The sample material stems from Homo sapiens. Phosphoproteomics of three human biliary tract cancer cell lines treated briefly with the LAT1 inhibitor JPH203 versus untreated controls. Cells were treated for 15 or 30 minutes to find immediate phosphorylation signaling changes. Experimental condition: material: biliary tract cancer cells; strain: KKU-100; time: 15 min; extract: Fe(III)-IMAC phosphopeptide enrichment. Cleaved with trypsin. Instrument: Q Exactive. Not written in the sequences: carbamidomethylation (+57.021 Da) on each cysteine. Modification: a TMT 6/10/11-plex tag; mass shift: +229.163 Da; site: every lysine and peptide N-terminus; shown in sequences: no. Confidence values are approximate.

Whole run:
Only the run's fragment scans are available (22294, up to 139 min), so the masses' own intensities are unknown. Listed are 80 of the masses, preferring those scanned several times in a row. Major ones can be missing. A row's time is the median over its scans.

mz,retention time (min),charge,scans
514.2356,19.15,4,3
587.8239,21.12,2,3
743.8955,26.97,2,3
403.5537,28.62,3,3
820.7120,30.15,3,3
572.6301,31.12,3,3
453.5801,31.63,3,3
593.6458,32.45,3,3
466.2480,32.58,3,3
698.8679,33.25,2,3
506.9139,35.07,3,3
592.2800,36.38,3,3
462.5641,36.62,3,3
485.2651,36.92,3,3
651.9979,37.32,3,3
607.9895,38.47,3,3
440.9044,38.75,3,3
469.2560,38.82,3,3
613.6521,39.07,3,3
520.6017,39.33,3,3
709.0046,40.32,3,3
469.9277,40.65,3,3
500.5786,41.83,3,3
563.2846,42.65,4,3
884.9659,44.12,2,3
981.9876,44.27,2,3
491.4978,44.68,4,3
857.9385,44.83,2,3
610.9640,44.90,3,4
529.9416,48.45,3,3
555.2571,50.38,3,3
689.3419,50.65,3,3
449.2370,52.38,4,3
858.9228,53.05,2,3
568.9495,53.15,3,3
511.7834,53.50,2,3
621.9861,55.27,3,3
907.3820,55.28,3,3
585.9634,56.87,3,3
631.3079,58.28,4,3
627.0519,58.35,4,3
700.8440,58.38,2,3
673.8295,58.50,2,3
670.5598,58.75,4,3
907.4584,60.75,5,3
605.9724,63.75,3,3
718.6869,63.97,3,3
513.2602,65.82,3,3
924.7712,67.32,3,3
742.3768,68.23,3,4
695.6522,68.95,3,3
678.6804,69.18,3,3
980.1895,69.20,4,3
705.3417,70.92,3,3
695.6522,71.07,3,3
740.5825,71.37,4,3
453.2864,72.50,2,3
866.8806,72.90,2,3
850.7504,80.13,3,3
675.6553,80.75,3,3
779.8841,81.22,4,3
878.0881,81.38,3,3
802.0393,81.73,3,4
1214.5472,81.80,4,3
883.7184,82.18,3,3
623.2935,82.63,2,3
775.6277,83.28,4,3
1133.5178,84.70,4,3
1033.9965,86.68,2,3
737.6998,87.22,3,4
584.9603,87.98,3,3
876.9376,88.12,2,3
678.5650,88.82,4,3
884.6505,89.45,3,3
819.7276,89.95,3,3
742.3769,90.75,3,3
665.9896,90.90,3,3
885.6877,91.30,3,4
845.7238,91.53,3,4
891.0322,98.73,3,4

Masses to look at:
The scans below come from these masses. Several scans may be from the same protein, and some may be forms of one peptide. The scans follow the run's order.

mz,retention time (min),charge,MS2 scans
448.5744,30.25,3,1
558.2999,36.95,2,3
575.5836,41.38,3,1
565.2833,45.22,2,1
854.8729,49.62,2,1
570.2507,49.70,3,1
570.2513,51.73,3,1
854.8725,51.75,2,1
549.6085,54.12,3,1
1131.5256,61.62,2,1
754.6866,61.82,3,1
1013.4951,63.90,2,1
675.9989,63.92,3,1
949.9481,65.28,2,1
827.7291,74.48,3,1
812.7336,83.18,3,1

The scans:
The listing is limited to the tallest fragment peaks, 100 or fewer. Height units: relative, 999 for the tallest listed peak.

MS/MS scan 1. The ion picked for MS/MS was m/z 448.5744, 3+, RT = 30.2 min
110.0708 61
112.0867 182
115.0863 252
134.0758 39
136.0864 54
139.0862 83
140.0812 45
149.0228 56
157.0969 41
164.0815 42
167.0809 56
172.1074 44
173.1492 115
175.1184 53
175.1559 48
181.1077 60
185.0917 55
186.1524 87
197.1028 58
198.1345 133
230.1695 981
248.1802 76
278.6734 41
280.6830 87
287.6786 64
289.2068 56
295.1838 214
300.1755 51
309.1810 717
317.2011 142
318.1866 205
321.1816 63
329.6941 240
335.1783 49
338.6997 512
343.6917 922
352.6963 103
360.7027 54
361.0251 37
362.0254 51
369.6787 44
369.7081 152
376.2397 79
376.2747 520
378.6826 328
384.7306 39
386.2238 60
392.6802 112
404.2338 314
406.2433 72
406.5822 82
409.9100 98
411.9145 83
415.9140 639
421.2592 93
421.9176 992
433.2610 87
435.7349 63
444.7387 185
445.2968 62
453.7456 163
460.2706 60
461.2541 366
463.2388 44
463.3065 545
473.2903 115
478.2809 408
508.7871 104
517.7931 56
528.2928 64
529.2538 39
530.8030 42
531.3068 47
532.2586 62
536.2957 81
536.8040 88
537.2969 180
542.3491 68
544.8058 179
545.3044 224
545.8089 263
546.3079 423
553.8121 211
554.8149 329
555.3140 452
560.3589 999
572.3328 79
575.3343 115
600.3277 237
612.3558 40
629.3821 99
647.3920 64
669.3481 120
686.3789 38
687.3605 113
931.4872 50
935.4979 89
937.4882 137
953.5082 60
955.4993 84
Peak labels: immonium R-NH3 = 112.0867, cleaved tag = 230.1695, y3++ = 280.6830, a1+ = 289.2068, b4-H2O++ = 300.1755, b4++ = 309.1810, b1+ = 317.2011, b5-H3PO4++ = 343.6917, a2+ = 376.2397, y1+ = 376.2747, b2-H2O+ = 386.2238, b5++ = 392.6802, b2+ = 404.2338, precursor-H3PO4+++ = 415.9140, a3+ = 433.2610, b7-H3PO4++ = 435.7349, y2-H2O+ = 445.2968, b3+ = 461.2541, y2+ = 463.3065, y3-H2O+ = 542.3491, y3+ = 560.3589, b4-NH3+ = 600.3277, y4-H3PO4+ = 629.3821, b5-H3PO4+ = 686.3789
Candidates:
1. SSGRS[+79.9663]PSK (near certain)
Protein: Protein transport protein Sec61 subunit beta (SEC61B, P60468)

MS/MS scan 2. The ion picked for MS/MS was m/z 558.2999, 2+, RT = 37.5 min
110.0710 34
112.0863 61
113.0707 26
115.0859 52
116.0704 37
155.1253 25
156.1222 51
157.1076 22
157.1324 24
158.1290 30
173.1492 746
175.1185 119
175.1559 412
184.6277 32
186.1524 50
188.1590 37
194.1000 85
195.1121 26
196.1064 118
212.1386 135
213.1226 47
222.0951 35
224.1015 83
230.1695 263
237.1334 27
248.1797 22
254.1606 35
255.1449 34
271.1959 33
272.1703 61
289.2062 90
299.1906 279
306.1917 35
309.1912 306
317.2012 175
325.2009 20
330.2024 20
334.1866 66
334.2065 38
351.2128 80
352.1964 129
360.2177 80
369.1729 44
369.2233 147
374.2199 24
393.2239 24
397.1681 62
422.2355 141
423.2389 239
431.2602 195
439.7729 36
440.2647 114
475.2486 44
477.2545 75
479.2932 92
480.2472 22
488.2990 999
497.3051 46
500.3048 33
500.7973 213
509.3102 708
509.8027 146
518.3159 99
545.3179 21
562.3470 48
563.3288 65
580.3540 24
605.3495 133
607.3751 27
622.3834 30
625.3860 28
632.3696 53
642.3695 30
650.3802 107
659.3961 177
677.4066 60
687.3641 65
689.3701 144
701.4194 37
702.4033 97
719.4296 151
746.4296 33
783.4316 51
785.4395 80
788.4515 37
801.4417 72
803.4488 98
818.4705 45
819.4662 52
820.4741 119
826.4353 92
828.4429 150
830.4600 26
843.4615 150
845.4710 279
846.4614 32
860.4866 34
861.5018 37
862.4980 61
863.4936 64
Peak labels: immonium R-NH3 = 112.0863, y1-H2O+ = 157.1076, y1+ = 175.1185, cleaved tag = 230.1695, y2-H2O+ = 254.1606, y2-NH3+ = 255.1449, y2+ = 272.1703, b4-H3PO4++ = 325.2009, y3-H2O+ = 351.2128, y3-NH3+ = 352.1964, y6++ = 360.2177, a1+ = 369.1729, y3+ = 369.2233, b1+ = 397.1681, precursor-H3PO4++ = 509.3102, y5-NH3+ = 605.3495, y5+ = 622.3834, y6-NH3+ = 702.4033, y6+ = 719.4296
Candidates:
1. S[+79.9663]PPRPPR (likely)
Protein: Cyclin-dependent kinase 11A (CDK11A, Q9UQ88) (or a close relative), if the peptide is right

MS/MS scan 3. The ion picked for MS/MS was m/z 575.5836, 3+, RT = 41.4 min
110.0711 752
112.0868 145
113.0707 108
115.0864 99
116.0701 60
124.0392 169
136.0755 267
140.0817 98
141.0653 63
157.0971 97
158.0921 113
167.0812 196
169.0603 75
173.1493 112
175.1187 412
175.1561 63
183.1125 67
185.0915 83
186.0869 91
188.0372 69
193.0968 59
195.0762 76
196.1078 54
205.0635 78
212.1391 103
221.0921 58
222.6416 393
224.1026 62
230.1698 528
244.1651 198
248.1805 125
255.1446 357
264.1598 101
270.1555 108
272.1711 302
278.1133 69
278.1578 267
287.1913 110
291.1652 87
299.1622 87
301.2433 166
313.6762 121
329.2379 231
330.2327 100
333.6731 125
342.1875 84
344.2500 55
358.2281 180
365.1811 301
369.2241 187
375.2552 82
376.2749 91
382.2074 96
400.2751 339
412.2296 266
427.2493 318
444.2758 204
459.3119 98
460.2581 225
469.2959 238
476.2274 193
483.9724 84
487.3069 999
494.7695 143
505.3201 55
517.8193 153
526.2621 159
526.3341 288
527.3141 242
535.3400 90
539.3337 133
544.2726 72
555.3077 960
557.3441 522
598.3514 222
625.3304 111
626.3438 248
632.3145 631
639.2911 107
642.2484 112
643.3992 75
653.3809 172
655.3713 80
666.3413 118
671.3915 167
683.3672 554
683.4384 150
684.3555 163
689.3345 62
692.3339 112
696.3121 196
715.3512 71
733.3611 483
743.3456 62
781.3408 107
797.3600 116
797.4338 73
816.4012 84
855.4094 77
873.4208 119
Peak labels: immonium R-NH3 = 112.0868, immonium Y = 136.0755, y1-NH3+ = 158.0921, y1+ = 175.1187, cleaved tag = 230.1698, y2-NH3+ = 255.1446, y2+ = 272.1711, int GYG = 278.1133, b1+ = 287.1913, a2+ = 330.2327, b2+ = 358.2281, y4-CH4SO+ = 412.2296, b3-H3PO4+ = 427.2493, y4+ = 476.2274, b4-H3PO4+ = 555.3077, b5-H3PO4+ = 626.3438, y6-CH4SO+ = 632.3145, y5+ = 639.2911, b6-H3PO4+ = 683.3672, y6+ = 696.3121, y7-CH4SO+ = 733.3611, b6+ = 781.3408, y7+ = 797.3600
Candidates:
1. GAS[+79.9663]QAGM[+15.9949]TGYGM[+15.9949]PR (near certain)
Protein: Transgelin-2 (TAGLN2, P37802) (or a close relative)

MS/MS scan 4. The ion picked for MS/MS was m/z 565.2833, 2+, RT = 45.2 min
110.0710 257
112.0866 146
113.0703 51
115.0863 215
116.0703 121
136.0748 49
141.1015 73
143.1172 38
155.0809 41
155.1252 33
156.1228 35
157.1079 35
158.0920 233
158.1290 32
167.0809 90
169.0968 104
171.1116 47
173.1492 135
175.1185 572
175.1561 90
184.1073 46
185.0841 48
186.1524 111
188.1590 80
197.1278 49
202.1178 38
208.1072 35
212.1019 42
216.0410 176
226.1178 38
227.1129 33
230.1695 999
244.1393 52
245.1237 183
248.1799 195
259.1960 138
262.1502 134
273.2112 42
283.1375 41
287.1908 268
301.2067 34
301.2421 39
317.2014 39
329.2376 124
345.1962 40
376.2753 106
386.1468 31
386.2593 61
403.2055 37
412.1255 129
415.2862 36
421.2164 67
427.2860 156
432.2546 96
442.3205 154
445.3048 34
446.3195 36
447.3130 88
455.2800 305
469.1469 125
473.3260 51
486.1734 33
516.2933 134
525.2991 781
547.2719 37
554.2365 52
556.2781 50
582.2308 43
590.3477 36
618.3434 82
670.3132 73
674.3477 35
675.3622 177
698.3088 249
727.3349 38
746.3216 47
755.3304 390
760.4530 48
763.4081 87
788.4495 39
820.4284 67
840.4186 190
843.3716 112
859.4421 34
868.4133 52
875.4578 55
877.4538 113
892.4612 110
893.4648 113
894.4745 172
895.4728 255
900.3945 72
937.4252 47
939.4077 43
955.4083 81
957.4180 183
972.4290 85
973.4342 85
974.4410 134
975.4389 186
Peak labels: immonium R-NH3 = 112.0866, immonium Y = 136.0748, y1-H2O+ = 157.1079, y1-NH3+ = 158.0920, y1+ = 175.1185, immonium Y(ph) = 216.0410, cleaved tag = 230.1695, y2-H2O+ = 244.1393, y2-NH3+ = 245.1237, a1+ = 259.1960, y2+ = 262.1502, b1+ = 287.1908, int PAY[+79.9663] = 412.1255, a3+ = 427.2860, y4+ = 432.2546, b3+ = 455.2800, int PAY[+79.9663]G = 469.1469, precursor-H3PO4++ = 516.2933, precursor-H2O++ = 556.2781, int PAY[+79.9663]GL = 582.2308, a4+ = 670.3132, b4+ = 698.3088, a5+ = 727.3349, y6+ = 746.3216, b5+ = 755.3304, a6+ = 840.4186, y7+ = 843.3716, b6+ = 868.4133
Candidates:
1. GPAY[+79.9663]GLSR (near certain)
Protein: Transgelin-2 (TAGLN2, P37802)

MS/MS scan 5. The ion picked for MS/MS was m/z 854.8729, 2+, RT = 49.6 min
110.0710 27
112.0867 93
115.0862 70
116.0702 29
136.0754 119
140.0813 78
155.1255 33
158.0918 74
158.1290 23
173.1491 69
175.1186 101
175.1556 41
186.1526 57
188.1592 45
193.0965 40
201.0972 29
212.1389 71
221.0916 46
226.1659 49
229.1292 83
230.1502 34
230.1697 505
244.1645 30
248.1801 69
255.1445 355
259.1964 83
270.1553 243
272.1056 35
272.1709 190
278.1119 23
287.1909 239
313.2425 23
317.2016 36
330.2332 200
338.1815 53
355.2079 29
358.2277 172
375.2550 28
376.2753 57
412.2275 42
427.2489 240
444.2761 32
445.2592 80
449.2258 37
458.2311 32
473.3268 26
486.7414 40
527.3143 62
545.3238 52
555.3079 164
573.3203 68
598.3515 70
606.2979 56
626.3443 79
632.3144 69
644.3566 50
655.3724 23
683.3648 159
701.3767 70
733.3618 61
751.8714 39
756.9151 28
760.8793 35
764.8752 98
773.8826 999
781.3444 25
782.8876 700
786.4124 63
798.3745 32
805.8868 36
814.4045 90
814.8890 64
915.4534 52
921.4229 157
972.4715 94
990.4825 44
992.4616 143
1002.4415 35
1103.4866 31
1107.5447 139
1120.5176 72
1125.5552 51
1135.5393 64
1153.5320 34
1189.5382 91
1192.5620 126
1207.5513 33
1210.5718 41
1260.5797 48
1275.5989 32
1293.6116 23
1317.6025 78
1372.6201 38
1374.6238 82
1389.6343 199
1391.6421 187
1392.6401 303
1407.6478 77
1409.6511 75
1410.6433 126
Against scan 3, the neutral mass is about 16.00 Da lighter. Recurring here: scan 3's b1+, b2+, y1+ and y2+.
Peak labels: immonium R-NH3 = 112.0867, immonium Y = 136.0754, y1-NH3+ = 158.0918, y1+ = 175.1186, cleaved tag = 230.1697, y2-NH3+ = 255.1445, a1+ = 259.1964, y2+ = 272.1709, int GYG = 278.1119, b1+ = 287.1909, a2+ = 330.2332, y3-CH4SO+ = 355.2079, b2+ = 358.2277, y4-CH4SO+ = 412.2275, b3-H2O+ = 427.2489, b3+ = 445.2592, a4+ = 545.3238, b4-H2O+ = 555.3079, b4+ = 573.3203, b5-H2O+ = 626.3443, y6-CH4SO+ = 632.3144, b5+ = 644.3566, b6-H2O+ = 683.3648, b6+ = 701.3767, precursor-H3PO4++ = 805.8868, b7-H2O+ = 814.4045, b8-H3PO4+ = 915.4534, b9-H3PO4+ = 972.4715, b10-H3PO4+ = 1135.5393, b11-H3PO4+ = 1192.5620
Candidates:
1. GASQAGMT[+79.9663]GYGM[+15.9949]PR (likely)
2. GAS[+79.9663]QAGMTGYGM[+15.9949]PR (long shot)
Too few site-determining ions to place the modification firmly.
Protein: Transgelin-2 (TAGLN2, P37802) (or a close relative)

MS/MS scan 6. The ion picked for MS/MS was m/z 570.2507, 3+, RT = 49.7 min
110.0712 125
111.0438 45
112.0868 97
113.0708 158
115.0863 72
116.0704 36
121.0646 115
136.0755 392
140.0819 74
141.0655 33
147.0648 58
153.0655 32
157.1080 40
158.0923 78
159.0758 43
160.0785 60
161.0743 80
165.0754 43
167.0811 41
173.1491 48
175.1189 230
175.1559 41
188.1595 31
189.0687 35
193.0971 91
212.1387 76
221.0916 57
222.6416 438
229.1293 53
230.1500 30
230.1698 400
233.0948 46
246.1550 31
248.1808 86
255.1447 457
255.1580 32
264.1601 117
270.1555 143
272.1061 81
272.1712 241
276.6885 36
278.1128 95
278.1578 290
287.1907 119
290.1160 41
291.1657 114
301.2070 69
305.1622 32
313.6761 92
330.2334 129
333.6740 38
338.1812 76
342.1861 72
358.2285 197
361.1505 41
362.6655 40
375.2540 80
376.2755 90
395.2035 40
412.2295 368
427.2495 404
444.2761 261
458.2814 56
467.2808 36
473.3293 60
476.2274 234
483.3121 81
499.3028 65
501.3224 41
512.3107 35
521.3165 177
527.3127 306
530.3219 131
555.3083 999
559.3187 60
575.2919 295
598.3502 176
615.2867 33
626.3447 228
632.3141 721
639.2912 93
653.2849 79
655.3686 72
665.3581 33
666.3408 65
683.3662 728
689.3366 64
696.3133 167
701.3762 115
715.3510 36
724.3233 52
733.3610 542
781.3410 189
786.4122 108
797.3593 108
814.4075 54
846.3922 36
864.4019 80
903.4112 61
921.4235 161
Relative to scan 3, this peptide measures about 16.00 Da lighter. The peaks in common include that scan's b2+, b6+, y1+, y2+, y4+, y5+, y6+ and y7+.
Peak labels: immonium R-NH3 = 112.0868, immonium Y = 136.0755, y1-H2O+ = 157.1080, y1-NH3+ = 158.0923, y1+ = 175.1189, cleaved tag = 230.1698, y2-NH3+ = 255.1447, int GMT-H2O = 272.1061, y2+ = 272.1712, int GYG = 278.1128, b1+ = 287.1907, int GMT = 290.1160, a2+ = 330.2334, b2+ = 358.2285, int AGMT = 361.1505, y4-CH4SO+ = 412.2295, b3-H3PO4+ = 427.2495, y4+ = 476.2274, b4-H3PO4+ = 555.3083, y5-CH4SO+ = 575.2919, b5-H3PO4+ = 626.3447, y6-CH4SO+ = 632.3141, y5+ = 639.2912, b4+ = 653.2849, b6-H3PO4+ = 683.3662, y6+ = 696.3133, b5+ = 724.3233, y7-CH4SO+ = 733.3610, b6+ = 781.3410, y7+ = 797.3593, b7-H3PO4+ = 814.4075, y8-CH4SO+ = 864.4019, y9-CH4SO+ = 921.4235
Candidates:
1. GAS[+79.9663]QAGMTGYGM[+15.9949]PR (near certain)
Protein: Transgelin-2 (TAGLN2, P37802) (or a close relative)

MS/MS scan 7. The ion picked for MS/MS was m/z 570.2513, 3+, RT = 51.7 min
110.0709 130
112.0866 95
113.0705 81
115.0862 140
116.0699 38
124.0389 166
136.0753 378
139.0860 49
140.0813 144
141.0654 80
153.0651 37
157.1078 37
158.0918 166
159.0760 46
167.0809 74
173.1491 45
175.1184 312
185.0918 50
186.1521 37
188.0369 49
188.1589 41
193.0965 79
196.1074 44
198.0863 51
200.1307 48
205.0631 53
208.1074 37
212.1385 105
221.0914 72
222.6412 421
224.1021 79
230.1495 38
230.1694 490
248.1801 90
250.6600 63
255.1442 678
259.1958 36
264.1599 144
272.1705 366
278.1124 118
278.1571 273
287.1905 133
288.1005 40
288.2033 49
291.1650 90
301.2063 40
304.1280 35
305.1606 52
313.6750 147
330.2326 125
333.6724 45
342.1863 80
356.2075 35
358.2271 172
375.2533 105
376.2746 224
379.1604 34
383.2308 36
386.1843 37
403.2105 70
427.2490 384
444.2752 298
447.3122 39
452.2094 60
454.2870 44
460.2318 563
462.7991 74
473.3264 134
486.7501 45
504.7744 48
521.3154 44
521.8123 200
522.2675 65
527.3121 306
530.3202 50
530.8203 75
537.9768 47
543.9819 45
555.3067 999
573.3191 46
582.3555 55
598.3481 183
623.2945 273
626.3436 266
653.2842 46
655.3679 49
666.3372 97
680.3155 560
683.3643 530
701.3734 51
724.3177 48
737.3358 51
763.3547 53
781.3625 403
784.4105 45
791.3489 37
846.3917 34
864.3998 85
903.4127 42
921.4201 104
Same precursor as scan 6, but 2 min later. A modification may sit on another residue here, which would move the fragments between the two sites. The peaks in common include that scan's b1+, b2+, b4+, b5+, y1+ and y2+.
Peak labels: immonium R-NH3 = 112.0866, immonium Y = 136.0753, int TG-H2O = 141.0654, y1-H2O+ = 157.1078, y1-NH3+ = 158.0918, int TG = 159.0760, y1+ = 175.1184, int GY-CO = 193.0965, int GM[+15.9949] = 205.0631, int GY = 221.0914, cleaved tag = 230.1694, y2-NH3+ = 255.1442, a1+ = 259.1958, y2+ = 272.1705, int GYG = 278.1124, b1+ = 287.1905, a2+ = 330.2326, b2+ = 358.2271, int TGYG = 379.1604, y3-NH3+ = 386.1843, y3+ = 403.2105, b3-H3PO4+ = 427.2490, y4+ = 460.2318, b4-H3PO4+ = 555.3067, y5+ = 623.2945, b5-H3PO4+ = 626.3436, b4+ = 653.2842, y6+ = 680.3155, b6-H3PO4+ = 683.3643, b5+ = 724.3177, y7-H2O+ = 763.3547, y7+ = 781.3625, y8-CH4SO+ = 864.3998, y9-CH4SO+ = 921.4201
Candidates:
1. GAS[+79.9663]QAGM[+15.9949]TGYGMPR (near certain)
Protein: Transgelin-2 (TAGLN2, P37802) (or a close relative)

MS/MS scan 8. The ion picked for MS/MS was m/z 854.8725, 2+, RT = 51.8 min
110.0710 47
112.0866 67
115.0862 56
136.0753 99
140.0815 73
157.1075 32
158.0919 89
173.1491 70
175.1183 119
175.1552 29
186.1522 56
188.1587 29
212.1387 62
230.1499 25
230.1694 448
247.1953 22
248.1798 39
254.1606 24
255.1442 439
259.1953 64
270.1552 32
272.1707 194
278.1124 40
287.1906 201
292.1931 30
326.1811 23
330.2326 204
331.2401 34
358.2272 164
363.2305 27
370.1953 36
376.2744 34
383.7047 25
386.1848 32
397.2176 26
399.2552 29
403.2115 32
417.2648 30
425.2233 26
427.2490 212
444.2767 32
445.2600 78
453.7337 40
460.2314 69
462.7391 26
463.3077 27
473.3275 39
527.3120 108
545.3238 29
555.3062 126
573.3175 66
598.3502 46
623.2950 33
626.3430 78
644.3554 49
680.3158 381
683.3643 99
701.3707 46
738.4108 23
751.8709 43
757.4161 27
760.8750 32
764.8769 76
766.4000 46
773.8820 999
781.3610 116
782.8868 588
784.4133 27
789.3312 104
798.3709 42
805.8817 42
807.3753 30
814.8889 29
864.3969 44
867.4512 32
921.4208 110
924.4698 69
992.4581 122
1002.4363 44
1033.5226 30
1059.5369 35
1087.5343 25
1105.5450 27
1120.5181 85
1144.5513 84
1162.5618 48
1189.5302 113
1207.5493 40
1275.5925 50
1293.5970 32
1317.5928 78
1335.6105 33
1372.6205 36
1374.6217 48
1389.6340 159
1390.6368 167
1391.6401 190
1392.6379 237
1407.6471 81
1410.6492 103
The same neutral mass as scan 6, in a different charge state, but 2 min later. A modification may sit on another residue here, which would move the fragments between the two sites. Shared peaks include that scan's b1+, b2+, y1+ and y2+.
Peak labels: immonium R-NH3 = 112.0866, immonium Y = 136.0753, y1-H2O+ = 157.1075, y1-NH3+ = 158.0919, y1+ = 175.1183, cleaved tag = 230.1694, y2-H2O+ = 254.1606, y2-NH3+ = 255.1442, a1+ = 259.1953, y2+ = 272.1707, int GYG = 278.1124, b1+ = 287.1906, a2+ = 330.2326, b2+ = 358.2272, y3-NH3+ = 386.1848, y3+ = 403.2115, a3+ = 417.2648, b3-H2O+ = 427.2490, b3+ = 445.2600, y4+ = 460.2314, a4+ = 545.3238, b4-H2O+ = 555.3062, b4+ = 573.3175, y5+ = 623.2950, b5-H2O+ = 626.3430, b5+ = 644.3554, y6+ = 680.3158, b6-H2O+ = 683.3643, b6+ = 701.3707, b7-CH4SO+ = 784.4133, precursor-H3PO4++ = 805.8817
Candidates:
1. GASQAGM[+15.9949]T[+79.9663]GYGMPR (very likely)
Protein: Transgelin-2 (TAGLN2, P37802) (or a close relative)

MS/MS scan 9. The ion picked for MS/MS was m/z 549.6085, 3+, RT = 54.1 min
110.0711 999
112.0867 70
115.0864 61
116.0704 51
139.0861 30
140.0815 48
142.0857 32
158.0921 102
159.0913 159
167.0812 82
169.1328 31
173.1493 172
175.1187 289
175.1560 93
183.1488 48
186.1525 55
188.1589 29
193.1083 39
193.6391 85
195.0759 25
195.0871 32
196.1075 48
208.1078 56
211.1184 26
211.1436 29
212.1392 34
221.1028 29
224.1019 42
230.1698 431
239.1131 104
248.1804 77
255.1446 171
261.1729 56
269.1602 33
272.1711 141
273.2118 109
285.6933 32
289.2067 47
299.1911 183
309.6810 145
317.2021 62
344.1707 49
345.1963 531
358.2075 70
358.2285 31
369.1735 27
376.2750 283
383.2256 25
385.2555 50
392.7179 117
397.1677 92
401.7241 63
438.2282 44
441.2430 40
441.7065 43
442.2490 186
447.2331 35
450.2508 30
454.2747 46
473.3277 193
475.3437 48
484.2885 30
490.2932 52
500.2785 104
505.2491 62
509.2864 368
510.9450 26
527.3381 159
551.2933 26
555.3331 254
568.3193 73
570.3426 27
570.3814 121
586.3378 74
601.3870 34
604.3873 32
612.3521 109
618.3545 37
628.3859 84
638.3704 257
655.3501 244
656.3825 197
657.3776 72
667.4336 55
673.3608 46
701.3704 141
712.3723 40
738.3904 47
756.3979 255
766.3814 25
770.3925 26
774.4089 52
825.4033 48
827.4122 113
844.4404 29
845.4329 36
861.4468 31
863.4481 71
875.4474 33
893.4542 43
Peak labels: immonium H = 110.0711, immonium R-NH3 = 112.0867, y1-NH3+ = 158.0921, y1+ = 175.1187, int PL-CO = 183.1488, int TH-CO = 211.1184, int PL = 211.1436, int TH-H2O = 221.1028, cleaved tag = 230.1698, int TH = 239.1131, y2-NH3+ = 255.1446, y2+ = 272.1711, a1+ = 317.2021, b1+ = 345.1963, y3+ = 385.2555, b2+ = 442.2490, y8-H3PO4++ = 447.2331, y4-H3PO4+ = 454.2747, a3+ = 527.3381, b3+ = 555.3331, y5-H3PO4+ = 568.3193, a4+ = 628.3859, b4-H2O+ = 638.3704, y6-H3PO4+ = 655.3501, b4+ = 656.3825, y7-H3PO4+ = 756.3979, y8-H3PO4+ = 893.4542
Candidates:
1. DPLTHTSNS[+79.9663]LPR (toss-up)
2. DPLTHT[+79.9663]SNSLPR (long shot)
3. DPLTHTS[+79.9663]NSLPR (long shot)
Too few site-determining ions to place the modification firmly.
Protein: Spastin (SPAST, Q9UBP0)

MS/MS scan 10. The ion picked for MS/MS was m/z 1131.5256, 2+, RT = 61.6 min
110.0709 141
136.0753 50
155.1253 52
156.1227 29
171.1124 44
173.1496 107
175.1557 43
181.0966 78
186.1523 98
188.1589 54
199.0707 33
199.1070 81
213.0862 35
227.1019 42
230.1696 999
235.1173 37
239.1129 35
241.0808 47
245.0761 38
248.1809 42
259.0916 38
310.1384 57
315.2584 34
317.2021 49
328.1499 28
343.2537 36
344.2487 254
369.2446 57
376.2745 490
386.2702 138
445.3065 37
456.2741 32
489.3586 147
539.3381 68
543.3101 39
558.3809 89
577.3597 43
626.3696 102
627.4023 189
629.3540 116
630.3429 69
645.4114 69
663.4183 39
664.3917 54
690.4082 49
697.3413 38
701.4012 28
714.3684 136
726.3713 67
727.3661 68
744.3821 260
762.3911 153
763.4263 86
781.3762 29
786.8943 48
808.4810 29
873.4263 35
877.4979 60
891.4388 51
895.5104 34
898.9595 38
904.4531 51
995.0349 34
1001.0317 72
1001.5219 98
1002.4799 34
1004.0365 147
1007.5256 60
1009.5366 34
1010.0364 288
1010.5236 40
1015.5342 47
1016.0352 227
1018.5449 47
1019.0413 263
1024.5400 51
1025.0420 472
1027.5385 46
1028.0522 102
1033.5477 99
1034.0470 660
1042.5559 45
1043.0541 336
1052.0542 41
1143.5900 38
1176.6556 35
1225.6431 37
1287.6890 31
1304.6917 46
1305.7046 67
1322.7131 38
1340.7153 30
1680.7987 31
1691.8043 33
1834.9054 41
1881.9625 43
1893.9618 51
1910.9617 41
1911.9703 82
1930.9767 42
Peak labels: immonium Y = 136.0753, cleaved tag = 230.1696, y1+ = 376.2745, b1+ = 386.2702, a2+ = 445.3065, b2-NH3+ = 456.2741, y2+ = 489.3586, b3-NH3+ = 543.3101, y3-H3PO4+ = 558.3809, b4-H2O+ = 629.3540, b4-NH3+ = 630.3429, y4-H3PO4+ = 645.4114, b5-H2O+ = 744.3821, b5+ = 762.3911, y5-H3PO4+ = 808.4810, b6-H2O+ = 873.4263, b6+ = 891.4388
Candidates:
1. RSSSDEQGLS[+79.9663]YSS[+79.9663]LK (toss-up)
2. RSSS[+79.9663]DEQGLSYSS[+79.9663]LK (long shot)
3. RSSSDEQGLS[+79.9663]YS[+79.9663]SLK (long shot)
4. RSSSDEQGLS[+79.9663]Y[+79.9663]SSLK (long shot)
Too few site-determining ions to place the modification firmly.
Protein: Interleukin-1 receptor accessory protein (IL1RAP, Q9NPH3)

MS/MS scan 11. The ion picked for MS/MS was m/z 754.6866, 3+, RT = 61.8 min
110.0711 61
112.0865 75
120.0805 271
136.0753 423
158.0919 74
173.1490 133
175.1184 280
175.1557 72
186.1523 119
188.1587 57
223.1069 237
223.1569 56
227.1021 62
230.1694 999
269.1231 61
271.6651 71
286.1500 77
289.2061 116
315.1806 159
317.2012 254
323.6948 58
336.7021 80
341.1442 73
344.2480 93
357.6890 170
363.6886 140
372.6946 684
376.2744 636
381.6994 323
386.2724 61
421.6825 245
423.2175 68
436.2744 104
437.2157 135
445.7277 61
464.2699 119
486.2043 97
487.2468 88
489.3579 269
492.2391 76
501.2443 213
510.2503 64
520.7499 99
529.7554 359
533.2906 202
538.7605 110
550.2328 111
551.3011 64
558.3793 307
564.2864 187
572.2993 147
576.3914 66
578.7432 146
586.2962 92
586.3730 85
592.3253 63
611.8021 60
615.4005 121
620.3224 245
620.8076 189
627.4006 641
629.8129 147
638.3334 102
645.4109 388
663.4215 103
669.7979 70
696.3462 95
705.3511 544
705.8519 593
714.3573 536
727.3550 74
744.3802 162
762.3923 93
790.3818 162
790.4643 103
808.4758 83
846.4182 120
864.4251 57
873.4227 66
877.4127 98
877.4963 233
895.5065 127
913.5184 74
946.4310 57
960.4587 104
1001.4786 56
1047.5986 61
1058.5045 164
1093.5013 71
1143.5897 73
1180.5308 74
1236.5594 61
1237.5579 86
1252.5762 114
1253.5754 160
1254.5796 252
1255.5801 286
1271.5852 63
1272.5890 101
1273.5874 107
Peak labels: immonium R-NH3 = 112.0865, immonium Y = 136.0753, cleaved tag = 230.1694, b3-H3PO4++ = 271.6651, b4-H3PO4++ = 315.1806, y4-NH3++ = 363.6886, b5-H3PO4++ = 372.6946, y1+ = 376.2744, b1+ = 386.2724, b5++ = 421.6825, b6-H3PO4++ = 437.2157, b6++ = 486.2043, y2+ = 489.3579, b7-H3PO4++ = 501.2443, b8-H3PO4++ = 529.7554, b7++ = 550.2328, y3-H2O+ = 558.3793, y3+ = 576.3914, b8++ = 578.7432, b9-H3PO4++ = 586.2962, b10-H3PO4++ = 629.8129, y4-H3PO4+ = 645.4109, b10-H2O++ = 669.7979, b5-H3PO4+ = 744.3802, y5-H3PO4+ = 808.4758, b6-H3PO4+ = 873.4227, y6-H3PO4+ = 895.5065, b7-H3PO4+ = 1001.4786, b8-H3PO4+ = 1058.5045
Candidates:
1. RSS[+79.9663]SDEQGLSYS[+79.9663]SLK (long shot)
2. RSS[+79.9663]SDEQGLSYSS[+79.9663]LK (long shot)
3. RS[+79.9663]SSDEQGLSYS[+79.9663]SLK (long shot)
4. RS[+79.9663]SSDEQGLSYSS[+79.9663]LK (long shot)
Too few site-determining ions to place the modification firmly.
Protein: Interleukin-1 receptor accessory protein (IL1RAP, Q9NPH3), if the peptide is right

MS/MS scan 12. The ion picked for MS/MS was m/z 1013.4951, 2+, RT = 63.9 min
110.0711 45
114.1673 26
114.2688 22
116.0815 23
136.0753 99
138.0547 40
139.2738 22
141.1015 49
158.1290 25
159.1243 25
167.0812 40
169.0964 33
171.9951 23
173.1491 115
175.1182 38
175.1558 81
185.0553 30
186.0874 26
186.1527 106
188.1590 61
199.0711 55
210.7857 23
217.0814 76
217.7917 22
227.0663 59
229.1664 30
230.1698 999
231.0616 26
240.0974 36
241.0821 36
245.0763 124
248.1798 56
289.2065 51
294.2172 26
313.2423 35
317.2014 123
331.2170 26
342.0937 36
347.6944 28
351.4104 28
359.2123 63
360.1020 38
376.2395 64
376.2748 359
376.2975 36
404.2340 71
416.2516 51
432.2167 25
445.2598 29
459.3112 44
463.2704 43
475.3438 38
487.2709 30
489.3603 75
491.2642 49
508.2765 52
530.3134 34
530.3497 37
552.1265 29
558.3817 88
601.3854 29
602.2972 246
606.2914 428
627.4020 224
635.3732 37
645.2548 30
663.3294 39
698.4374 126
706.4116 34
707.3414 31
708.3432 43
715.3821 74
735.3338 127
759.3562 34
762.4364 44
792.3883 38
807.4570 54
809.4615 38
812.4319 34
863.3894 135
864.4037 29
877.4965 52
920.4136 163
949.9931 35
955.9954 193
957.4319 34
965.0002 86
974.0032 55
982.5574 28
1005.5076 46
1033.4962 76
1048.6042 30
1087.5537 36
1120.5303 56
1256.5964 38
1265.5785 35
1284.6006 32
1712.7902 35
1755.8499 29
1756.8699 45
Peak labels: immonium Y = 136.0753, cleaved tag = 230.1698, a1+ = 289.2065, b1+ = 317.2014, a2+ = 376.2395, y1+ = 376.2748, b2+ = 404.2340, a3+ = 463.2704, y2+ = 489.3603, b3+ = 491.2642, y3-H3PO4+ = 558.3817, b4+ = 606.2914, a5+ = 707.3414, b5+ = 735.3338, y11-H2O++ = 759.3562, b6+ = 863.3894, b7+ = 920.4136, a8+ = 1005.5076, b8+ = 1033.4962, b9+ = 1120.5303, b10-H2O+ = 1265.5785
Candidates:
1. SSSDEQGLSYSS[+79.9663]LK (likely)
2. SSSDEQGLSYS[+79.9663]SLK (long shot)
Too few site-determining ions to place the modification firmly.
Protein: Interleukin-1 receptor accessory protein (IL1RAP, Q9NPH3)

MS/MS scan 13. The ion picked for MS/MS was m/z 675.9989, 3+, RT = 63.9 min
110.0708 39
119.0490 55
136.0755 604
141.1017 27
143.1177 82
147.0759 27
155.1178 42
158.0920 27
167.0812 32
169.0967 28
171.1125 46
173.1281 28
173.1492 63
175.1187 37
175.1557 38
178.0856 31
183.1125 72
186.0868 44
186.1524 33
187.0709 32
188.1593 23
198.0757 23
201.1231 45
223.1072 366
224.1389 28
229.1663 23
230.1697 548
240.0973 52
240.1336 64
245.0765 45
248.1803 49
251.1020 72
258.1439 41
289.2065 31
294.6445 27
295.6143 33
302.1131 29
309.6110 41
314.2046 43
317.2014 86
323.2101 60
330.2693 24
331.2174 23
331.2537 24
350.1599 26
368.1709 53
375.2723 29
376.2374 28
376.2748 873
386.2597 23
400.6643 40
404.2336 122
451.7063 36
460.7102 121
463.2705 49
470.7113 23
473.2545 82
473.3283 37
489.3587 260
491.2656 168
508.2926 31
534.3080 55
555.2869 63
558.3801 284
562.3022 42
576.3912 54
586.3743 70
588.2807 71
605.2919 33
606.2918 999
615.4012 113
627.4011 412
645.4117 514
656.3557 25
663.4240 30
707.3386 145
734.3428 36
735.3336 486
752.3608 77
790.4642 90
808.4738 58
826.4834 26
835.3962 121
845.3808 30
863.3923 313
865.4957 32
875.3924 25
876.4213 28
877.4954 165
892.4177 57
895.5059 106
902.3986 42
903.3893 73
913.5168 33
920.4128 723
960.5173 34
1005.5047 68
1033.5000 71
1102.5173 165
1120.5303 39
Peak labels: immonium Y = 136.0755, int GL-CO = 143.1177, int QG-CO = 158.0920, int GL = 171.1125, int LS-CO = 173.1281, int LS-H2O = 183.1125, int QG = 186.0868, int LS = 201.1231, int SY-CO = 223.1072, cleaved tag = 230.1697, int GLS-H2O = 240.1336, int DE = 245.0765, int SY = 251.1020, int GLS = 258.1439, a1+ = 289.2065, b1+ = 317.2014, y4-H3PO4++ = 323.2101, a2+ = 376.2374, y1+ = 376.2748, b2+ = 404.2336, a3+ = 463.2705, b3-H2O+ = 473.2545, y2+ = 489.3587, b3+ = 491.2656, y3-H3PO4+ = 558.3801, b4-H2O+ = 588.2807, b4+ = 606.2918, y4-H3PO4+ = 645.4117, y3+ = 656.3557, a5+ = 707.3386, b5+ = 735.3336, y5-H3PO4+ = 808.4738, a6+ = 835.3962, b6-H2O+ = 845.3808, b6+ = 863.3923, a7+ = 892.4177, y6-H3PO4+ = 895.5059, b7-H2O+ = 902.3986, b7-NH3+ = 903.3893, b7+ = 920.4128, a8+ = 1005.5047, b8+ = 1033.5000, b9-H2O+ = 1102.5173, b9+ = 1120.5303
Candidates:
1. SSSDEQGLSYSS[+79.9663]LK (likely)
2. SSSDEQGLSYS[+79.9663]SLK (long shot)
Too few site-determining ions to place the modification firmly.
Protein: Interleukin-1 receptor accessory protein (IL1RAP, Q9NPH3)

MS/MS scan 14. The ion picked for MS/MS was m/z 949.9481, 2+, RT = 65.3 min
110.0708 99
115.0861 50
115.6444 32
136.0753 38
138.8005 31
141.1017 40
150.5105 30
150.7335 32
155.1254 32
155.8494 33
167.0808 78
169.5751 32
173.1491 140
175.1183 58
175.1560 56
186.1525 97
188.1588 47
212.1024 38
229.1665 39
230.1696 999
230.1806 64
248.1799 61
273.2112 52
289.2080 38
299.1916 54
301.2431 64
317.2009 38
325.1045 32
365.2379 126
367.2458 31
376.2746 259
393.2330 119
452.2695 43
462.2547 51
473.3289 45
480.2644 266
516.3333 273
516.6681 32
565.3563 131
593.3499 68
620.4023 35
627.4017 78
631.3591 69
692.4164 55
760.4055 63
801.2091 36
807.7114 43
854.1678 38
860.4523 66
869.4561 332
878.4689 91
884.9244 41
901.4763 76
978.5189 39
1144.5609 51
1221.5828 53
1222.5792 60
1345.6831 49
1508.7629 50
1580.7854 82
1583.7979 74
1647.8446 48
Peak labels: immonium Y = 136.0753, cleaved tag = 230.1696, a1+ = 365.2379, y1+ = 376.2746, b1+ = 393.2330, a2+ = 452.2695, b2-H2O+ = 462.2547, b2+ = 480.2644, y3-CH4SO+ = 516.3333, a3+ = 565.3563, b3+ = 593.3499, y4-CH4SO+ = 631.3591, b4+ = 692.4164, y5-CH4SO+ = 760.4055, b9-H3PO4+ = 1221.5828, b9-H3PO4+ 13C = 1222.5792
Candidates:
1. YSIVS[+79.9663]SEEDGM[+15.9949]K (toss-up)
2. YSIVSS[+79.9663]EEDGM[+15.9949]K (toss-up)
Too few site-determining ions to place the modification firmly.
Protein: Inward rectifier potassium channel 2 (KCNJ2, P63252)

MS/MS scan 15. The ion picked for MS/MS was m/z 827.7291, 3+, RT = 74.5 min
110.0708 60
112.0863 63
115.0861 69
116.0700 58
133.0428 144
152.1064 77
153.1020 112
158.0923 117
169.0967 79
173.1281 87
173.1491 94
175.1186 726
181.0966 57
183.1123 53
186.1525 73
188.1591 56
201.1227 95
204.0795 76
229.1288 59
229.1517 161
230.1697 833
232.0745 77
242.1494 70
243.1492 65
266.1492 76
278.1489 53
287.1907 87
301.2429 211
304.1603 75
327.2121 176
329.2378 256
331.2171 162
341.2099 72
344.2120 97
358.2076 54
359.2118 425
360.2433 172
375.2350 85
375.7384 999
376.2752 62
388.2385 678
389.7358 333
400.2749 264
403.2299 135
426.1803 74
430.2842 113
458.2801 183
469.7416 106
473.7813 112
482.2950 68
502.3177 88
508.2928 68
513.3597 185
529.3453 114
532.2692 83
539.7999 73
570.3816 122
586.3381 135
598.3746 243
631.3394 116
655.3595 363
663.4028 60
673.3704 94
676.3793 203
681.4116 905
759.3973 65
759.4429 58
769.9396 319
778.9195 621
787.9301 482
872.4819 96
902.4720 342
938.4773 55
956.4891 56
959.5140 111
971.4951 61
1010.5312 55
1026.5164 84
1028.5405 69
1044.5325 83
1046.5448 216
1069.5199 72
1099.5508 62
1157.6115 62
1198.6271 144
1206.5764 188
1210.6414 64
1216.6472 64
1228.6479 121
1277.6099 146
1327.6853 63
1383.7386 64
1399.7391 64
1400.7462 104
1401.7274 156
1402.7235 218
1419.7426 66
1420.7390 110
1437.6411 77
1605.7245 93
Peak labels: immonium R-NH3 = 112.0863, immonium C(cam) = 133.0428, y1-NH3+ = 158.0923, y1+ = 175.1186, cleaved tag = 230.1697, int PPA = 266.1492, b1+ = 287.1907, y2+ = 304.1603, a2+ = 360.2433, b2+ = 388.2385, y3+ = 403.2299, int PPAC = 426.1803, y4+ = 532.2692, a4+ = 570.3816, b4+ = 598.3746, y5+ = 631.3394, b5-H3PO4+ = 681.4116, y6+ = 759.3973, y7+ = 872.4819, y8+ = 959.5140, b8-H2O+ = 1026.5164, y9-H2O+ = 1028.5405, b8+ = 1044.5325, y9+ = 1046.5448, y10+ = 1206.5764, y11+ = 1277.6099, y12+ = 1437.6411, y14+ = 1605.7245
Candidates:
1. GTPLT[+79.9663]PPACACSSLQVEVER (near certain)
Protein: Serine/threonine-protein kinase Nek9 (NEK9, Q8TD19)

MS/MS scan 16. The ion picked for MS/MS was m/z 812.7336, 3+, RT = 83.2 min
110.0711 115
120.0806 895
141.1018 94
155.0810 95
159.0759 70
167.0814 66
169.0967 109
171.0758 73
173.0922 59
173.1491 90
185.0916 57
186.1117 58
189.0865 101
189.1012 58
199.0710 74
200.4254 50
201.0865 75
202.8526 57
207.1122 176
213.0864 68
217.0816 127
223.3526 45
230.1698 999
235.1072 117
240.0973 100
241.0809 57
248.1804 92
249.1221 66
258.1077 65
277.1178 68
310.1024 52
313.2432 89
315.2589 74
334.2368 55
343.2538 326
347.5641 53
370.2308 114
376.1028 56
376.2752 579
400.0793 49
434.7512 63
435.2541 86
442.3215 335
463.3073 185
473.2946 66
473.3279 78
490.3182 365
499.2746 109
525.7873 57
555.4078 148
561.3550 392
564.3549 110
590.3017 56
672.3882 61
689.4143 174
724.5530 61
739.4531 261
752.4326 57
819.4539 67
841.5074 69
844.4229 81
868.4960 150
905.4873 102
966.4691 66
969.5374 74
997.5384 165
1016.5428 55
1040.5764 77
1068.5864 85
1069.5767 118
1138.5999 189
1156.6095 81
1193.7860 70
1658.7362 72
Peak labels: immonium F = 120.0806, int AS = 159.0759, int EA-CO = 173.0922, int ES-CO = 189.0865, int ES-H2O = 199.0710, int EA = 201.0865, int SF-CO = 207.1122, int ES = 217.0816, cleaved tag = 230.1698, int SF = 235.1072, int EQ-H2O = 240.0973, int FE-CO = 249.1221, int EQ = 258.1077, int FE = 277.1178, a1+ = 315.2589, b1+ = 343.2538, y1+ = 376.2752, b2+ = 442.3215, y2-NH3+ = 473.2946, y2+ = 490.3182, b3+ = 555.4078, y3+ = 561.3550, y4-NH3+ = 672.3882, y4+ = 689.4143, b5-H3PO4+ = 739.4531, b6-H3PO4+ = 868.4960, y6+ = 905.4873, b6+ = 966.4691, b7-H3PO4+ = 997.5384
Candidates:
1. LVLS[+79.9663]DEEASFESEQANK as its M+2 isotope (near certain)
Protein: Islet cell autoantigen 1-like protein (ICA1L, Q8NDH6)

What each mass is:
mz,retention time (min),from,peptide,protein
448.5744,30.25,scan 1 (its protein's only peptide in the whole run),SSGRS[+79.9663]PSK,SEC61B (rests on one peptide)
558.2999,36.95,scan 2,S[+79.9663]PPRPPR (uncertain),"CDK11A (or a close relative), if the peptide is right"
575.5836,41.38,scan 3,GAS[+79.9663]QAGM[+15.9949]TGYGM[+15.9949]PR,TAGLN2 (or a close relative)
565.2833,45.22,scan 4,GPAY[+79.9663]GLSR,TAGLN2
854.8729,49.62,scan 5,GASQAGMT[+79.9663]GYGM[+15.9949]PR (site uncertain),TAGLN2 (or a close relative)
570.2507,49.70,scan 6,GAS[+79.9663]QAGMTGYGM[+15.9949]PR,TAGLN2 (or a close relative)
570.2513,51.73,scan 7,GAS[+79.9663]QAGM[+15.9949]TGYGMPR,TAGLN2 (or a close relative)
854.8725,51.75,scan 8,GASQAGM[+15.9949]T[+79.9663]GYGMPR,TAGLN2 (or a close relative)
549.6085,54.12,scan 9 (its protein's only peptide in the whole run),DPLTHTSNS[+79.9663]LPR (site uncertain),SPAST (rests on one peptide)
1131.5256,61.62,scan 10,RSSSDEQGLS[+79.9663]YSS[+79.9663]LK (site uncertain),IL1RAP
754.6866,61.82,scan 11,RSS[+79.9663]SDEQGLSYS[+79.9663]SLK (only a guess),"IL1RAP, if the peptide is right"
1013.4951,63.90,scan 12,SSSDEQGLSYSS[+79.9663]LK (site uncertain),IL1RAP
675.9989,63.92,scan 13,SSSDEQGLSYSS[+79.9663]LK (site uncertain),IL1RAP
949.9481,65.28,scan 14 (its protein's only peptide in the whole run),YSIVS[+79.9663]SEEDGM[+15.9949]K (site uncertain),KCNJ2 (rests on one peptide)
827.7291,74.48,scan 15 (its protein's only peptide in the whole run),GTPLT[+79.9663]PPACACSSLQVEVER,NEK9 (rests on one peptide)
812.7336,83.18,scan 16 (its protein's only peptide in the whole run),LVLS[+79.9663]DEEASFESEQANK as its M+2 isotope,ICA1L (rests on one peptide)

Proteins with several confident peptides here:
- Scans 3, 4, 5, 6, 7 and 8: 2 peptides of Transgelin-2 (TAGLN2, P37802). These scans cover residues 5-12 and 183-196 of its 199 residues. 1 of the peptides could also come from a close relative.
- Scans 10, 12 and 13: 2 peptides of Interleukin-1 receptor accessory protein (IL1RAP, Q9NPH3). These scans cover residues 554-568 of its 570 residues. Scan 11 may belong here too.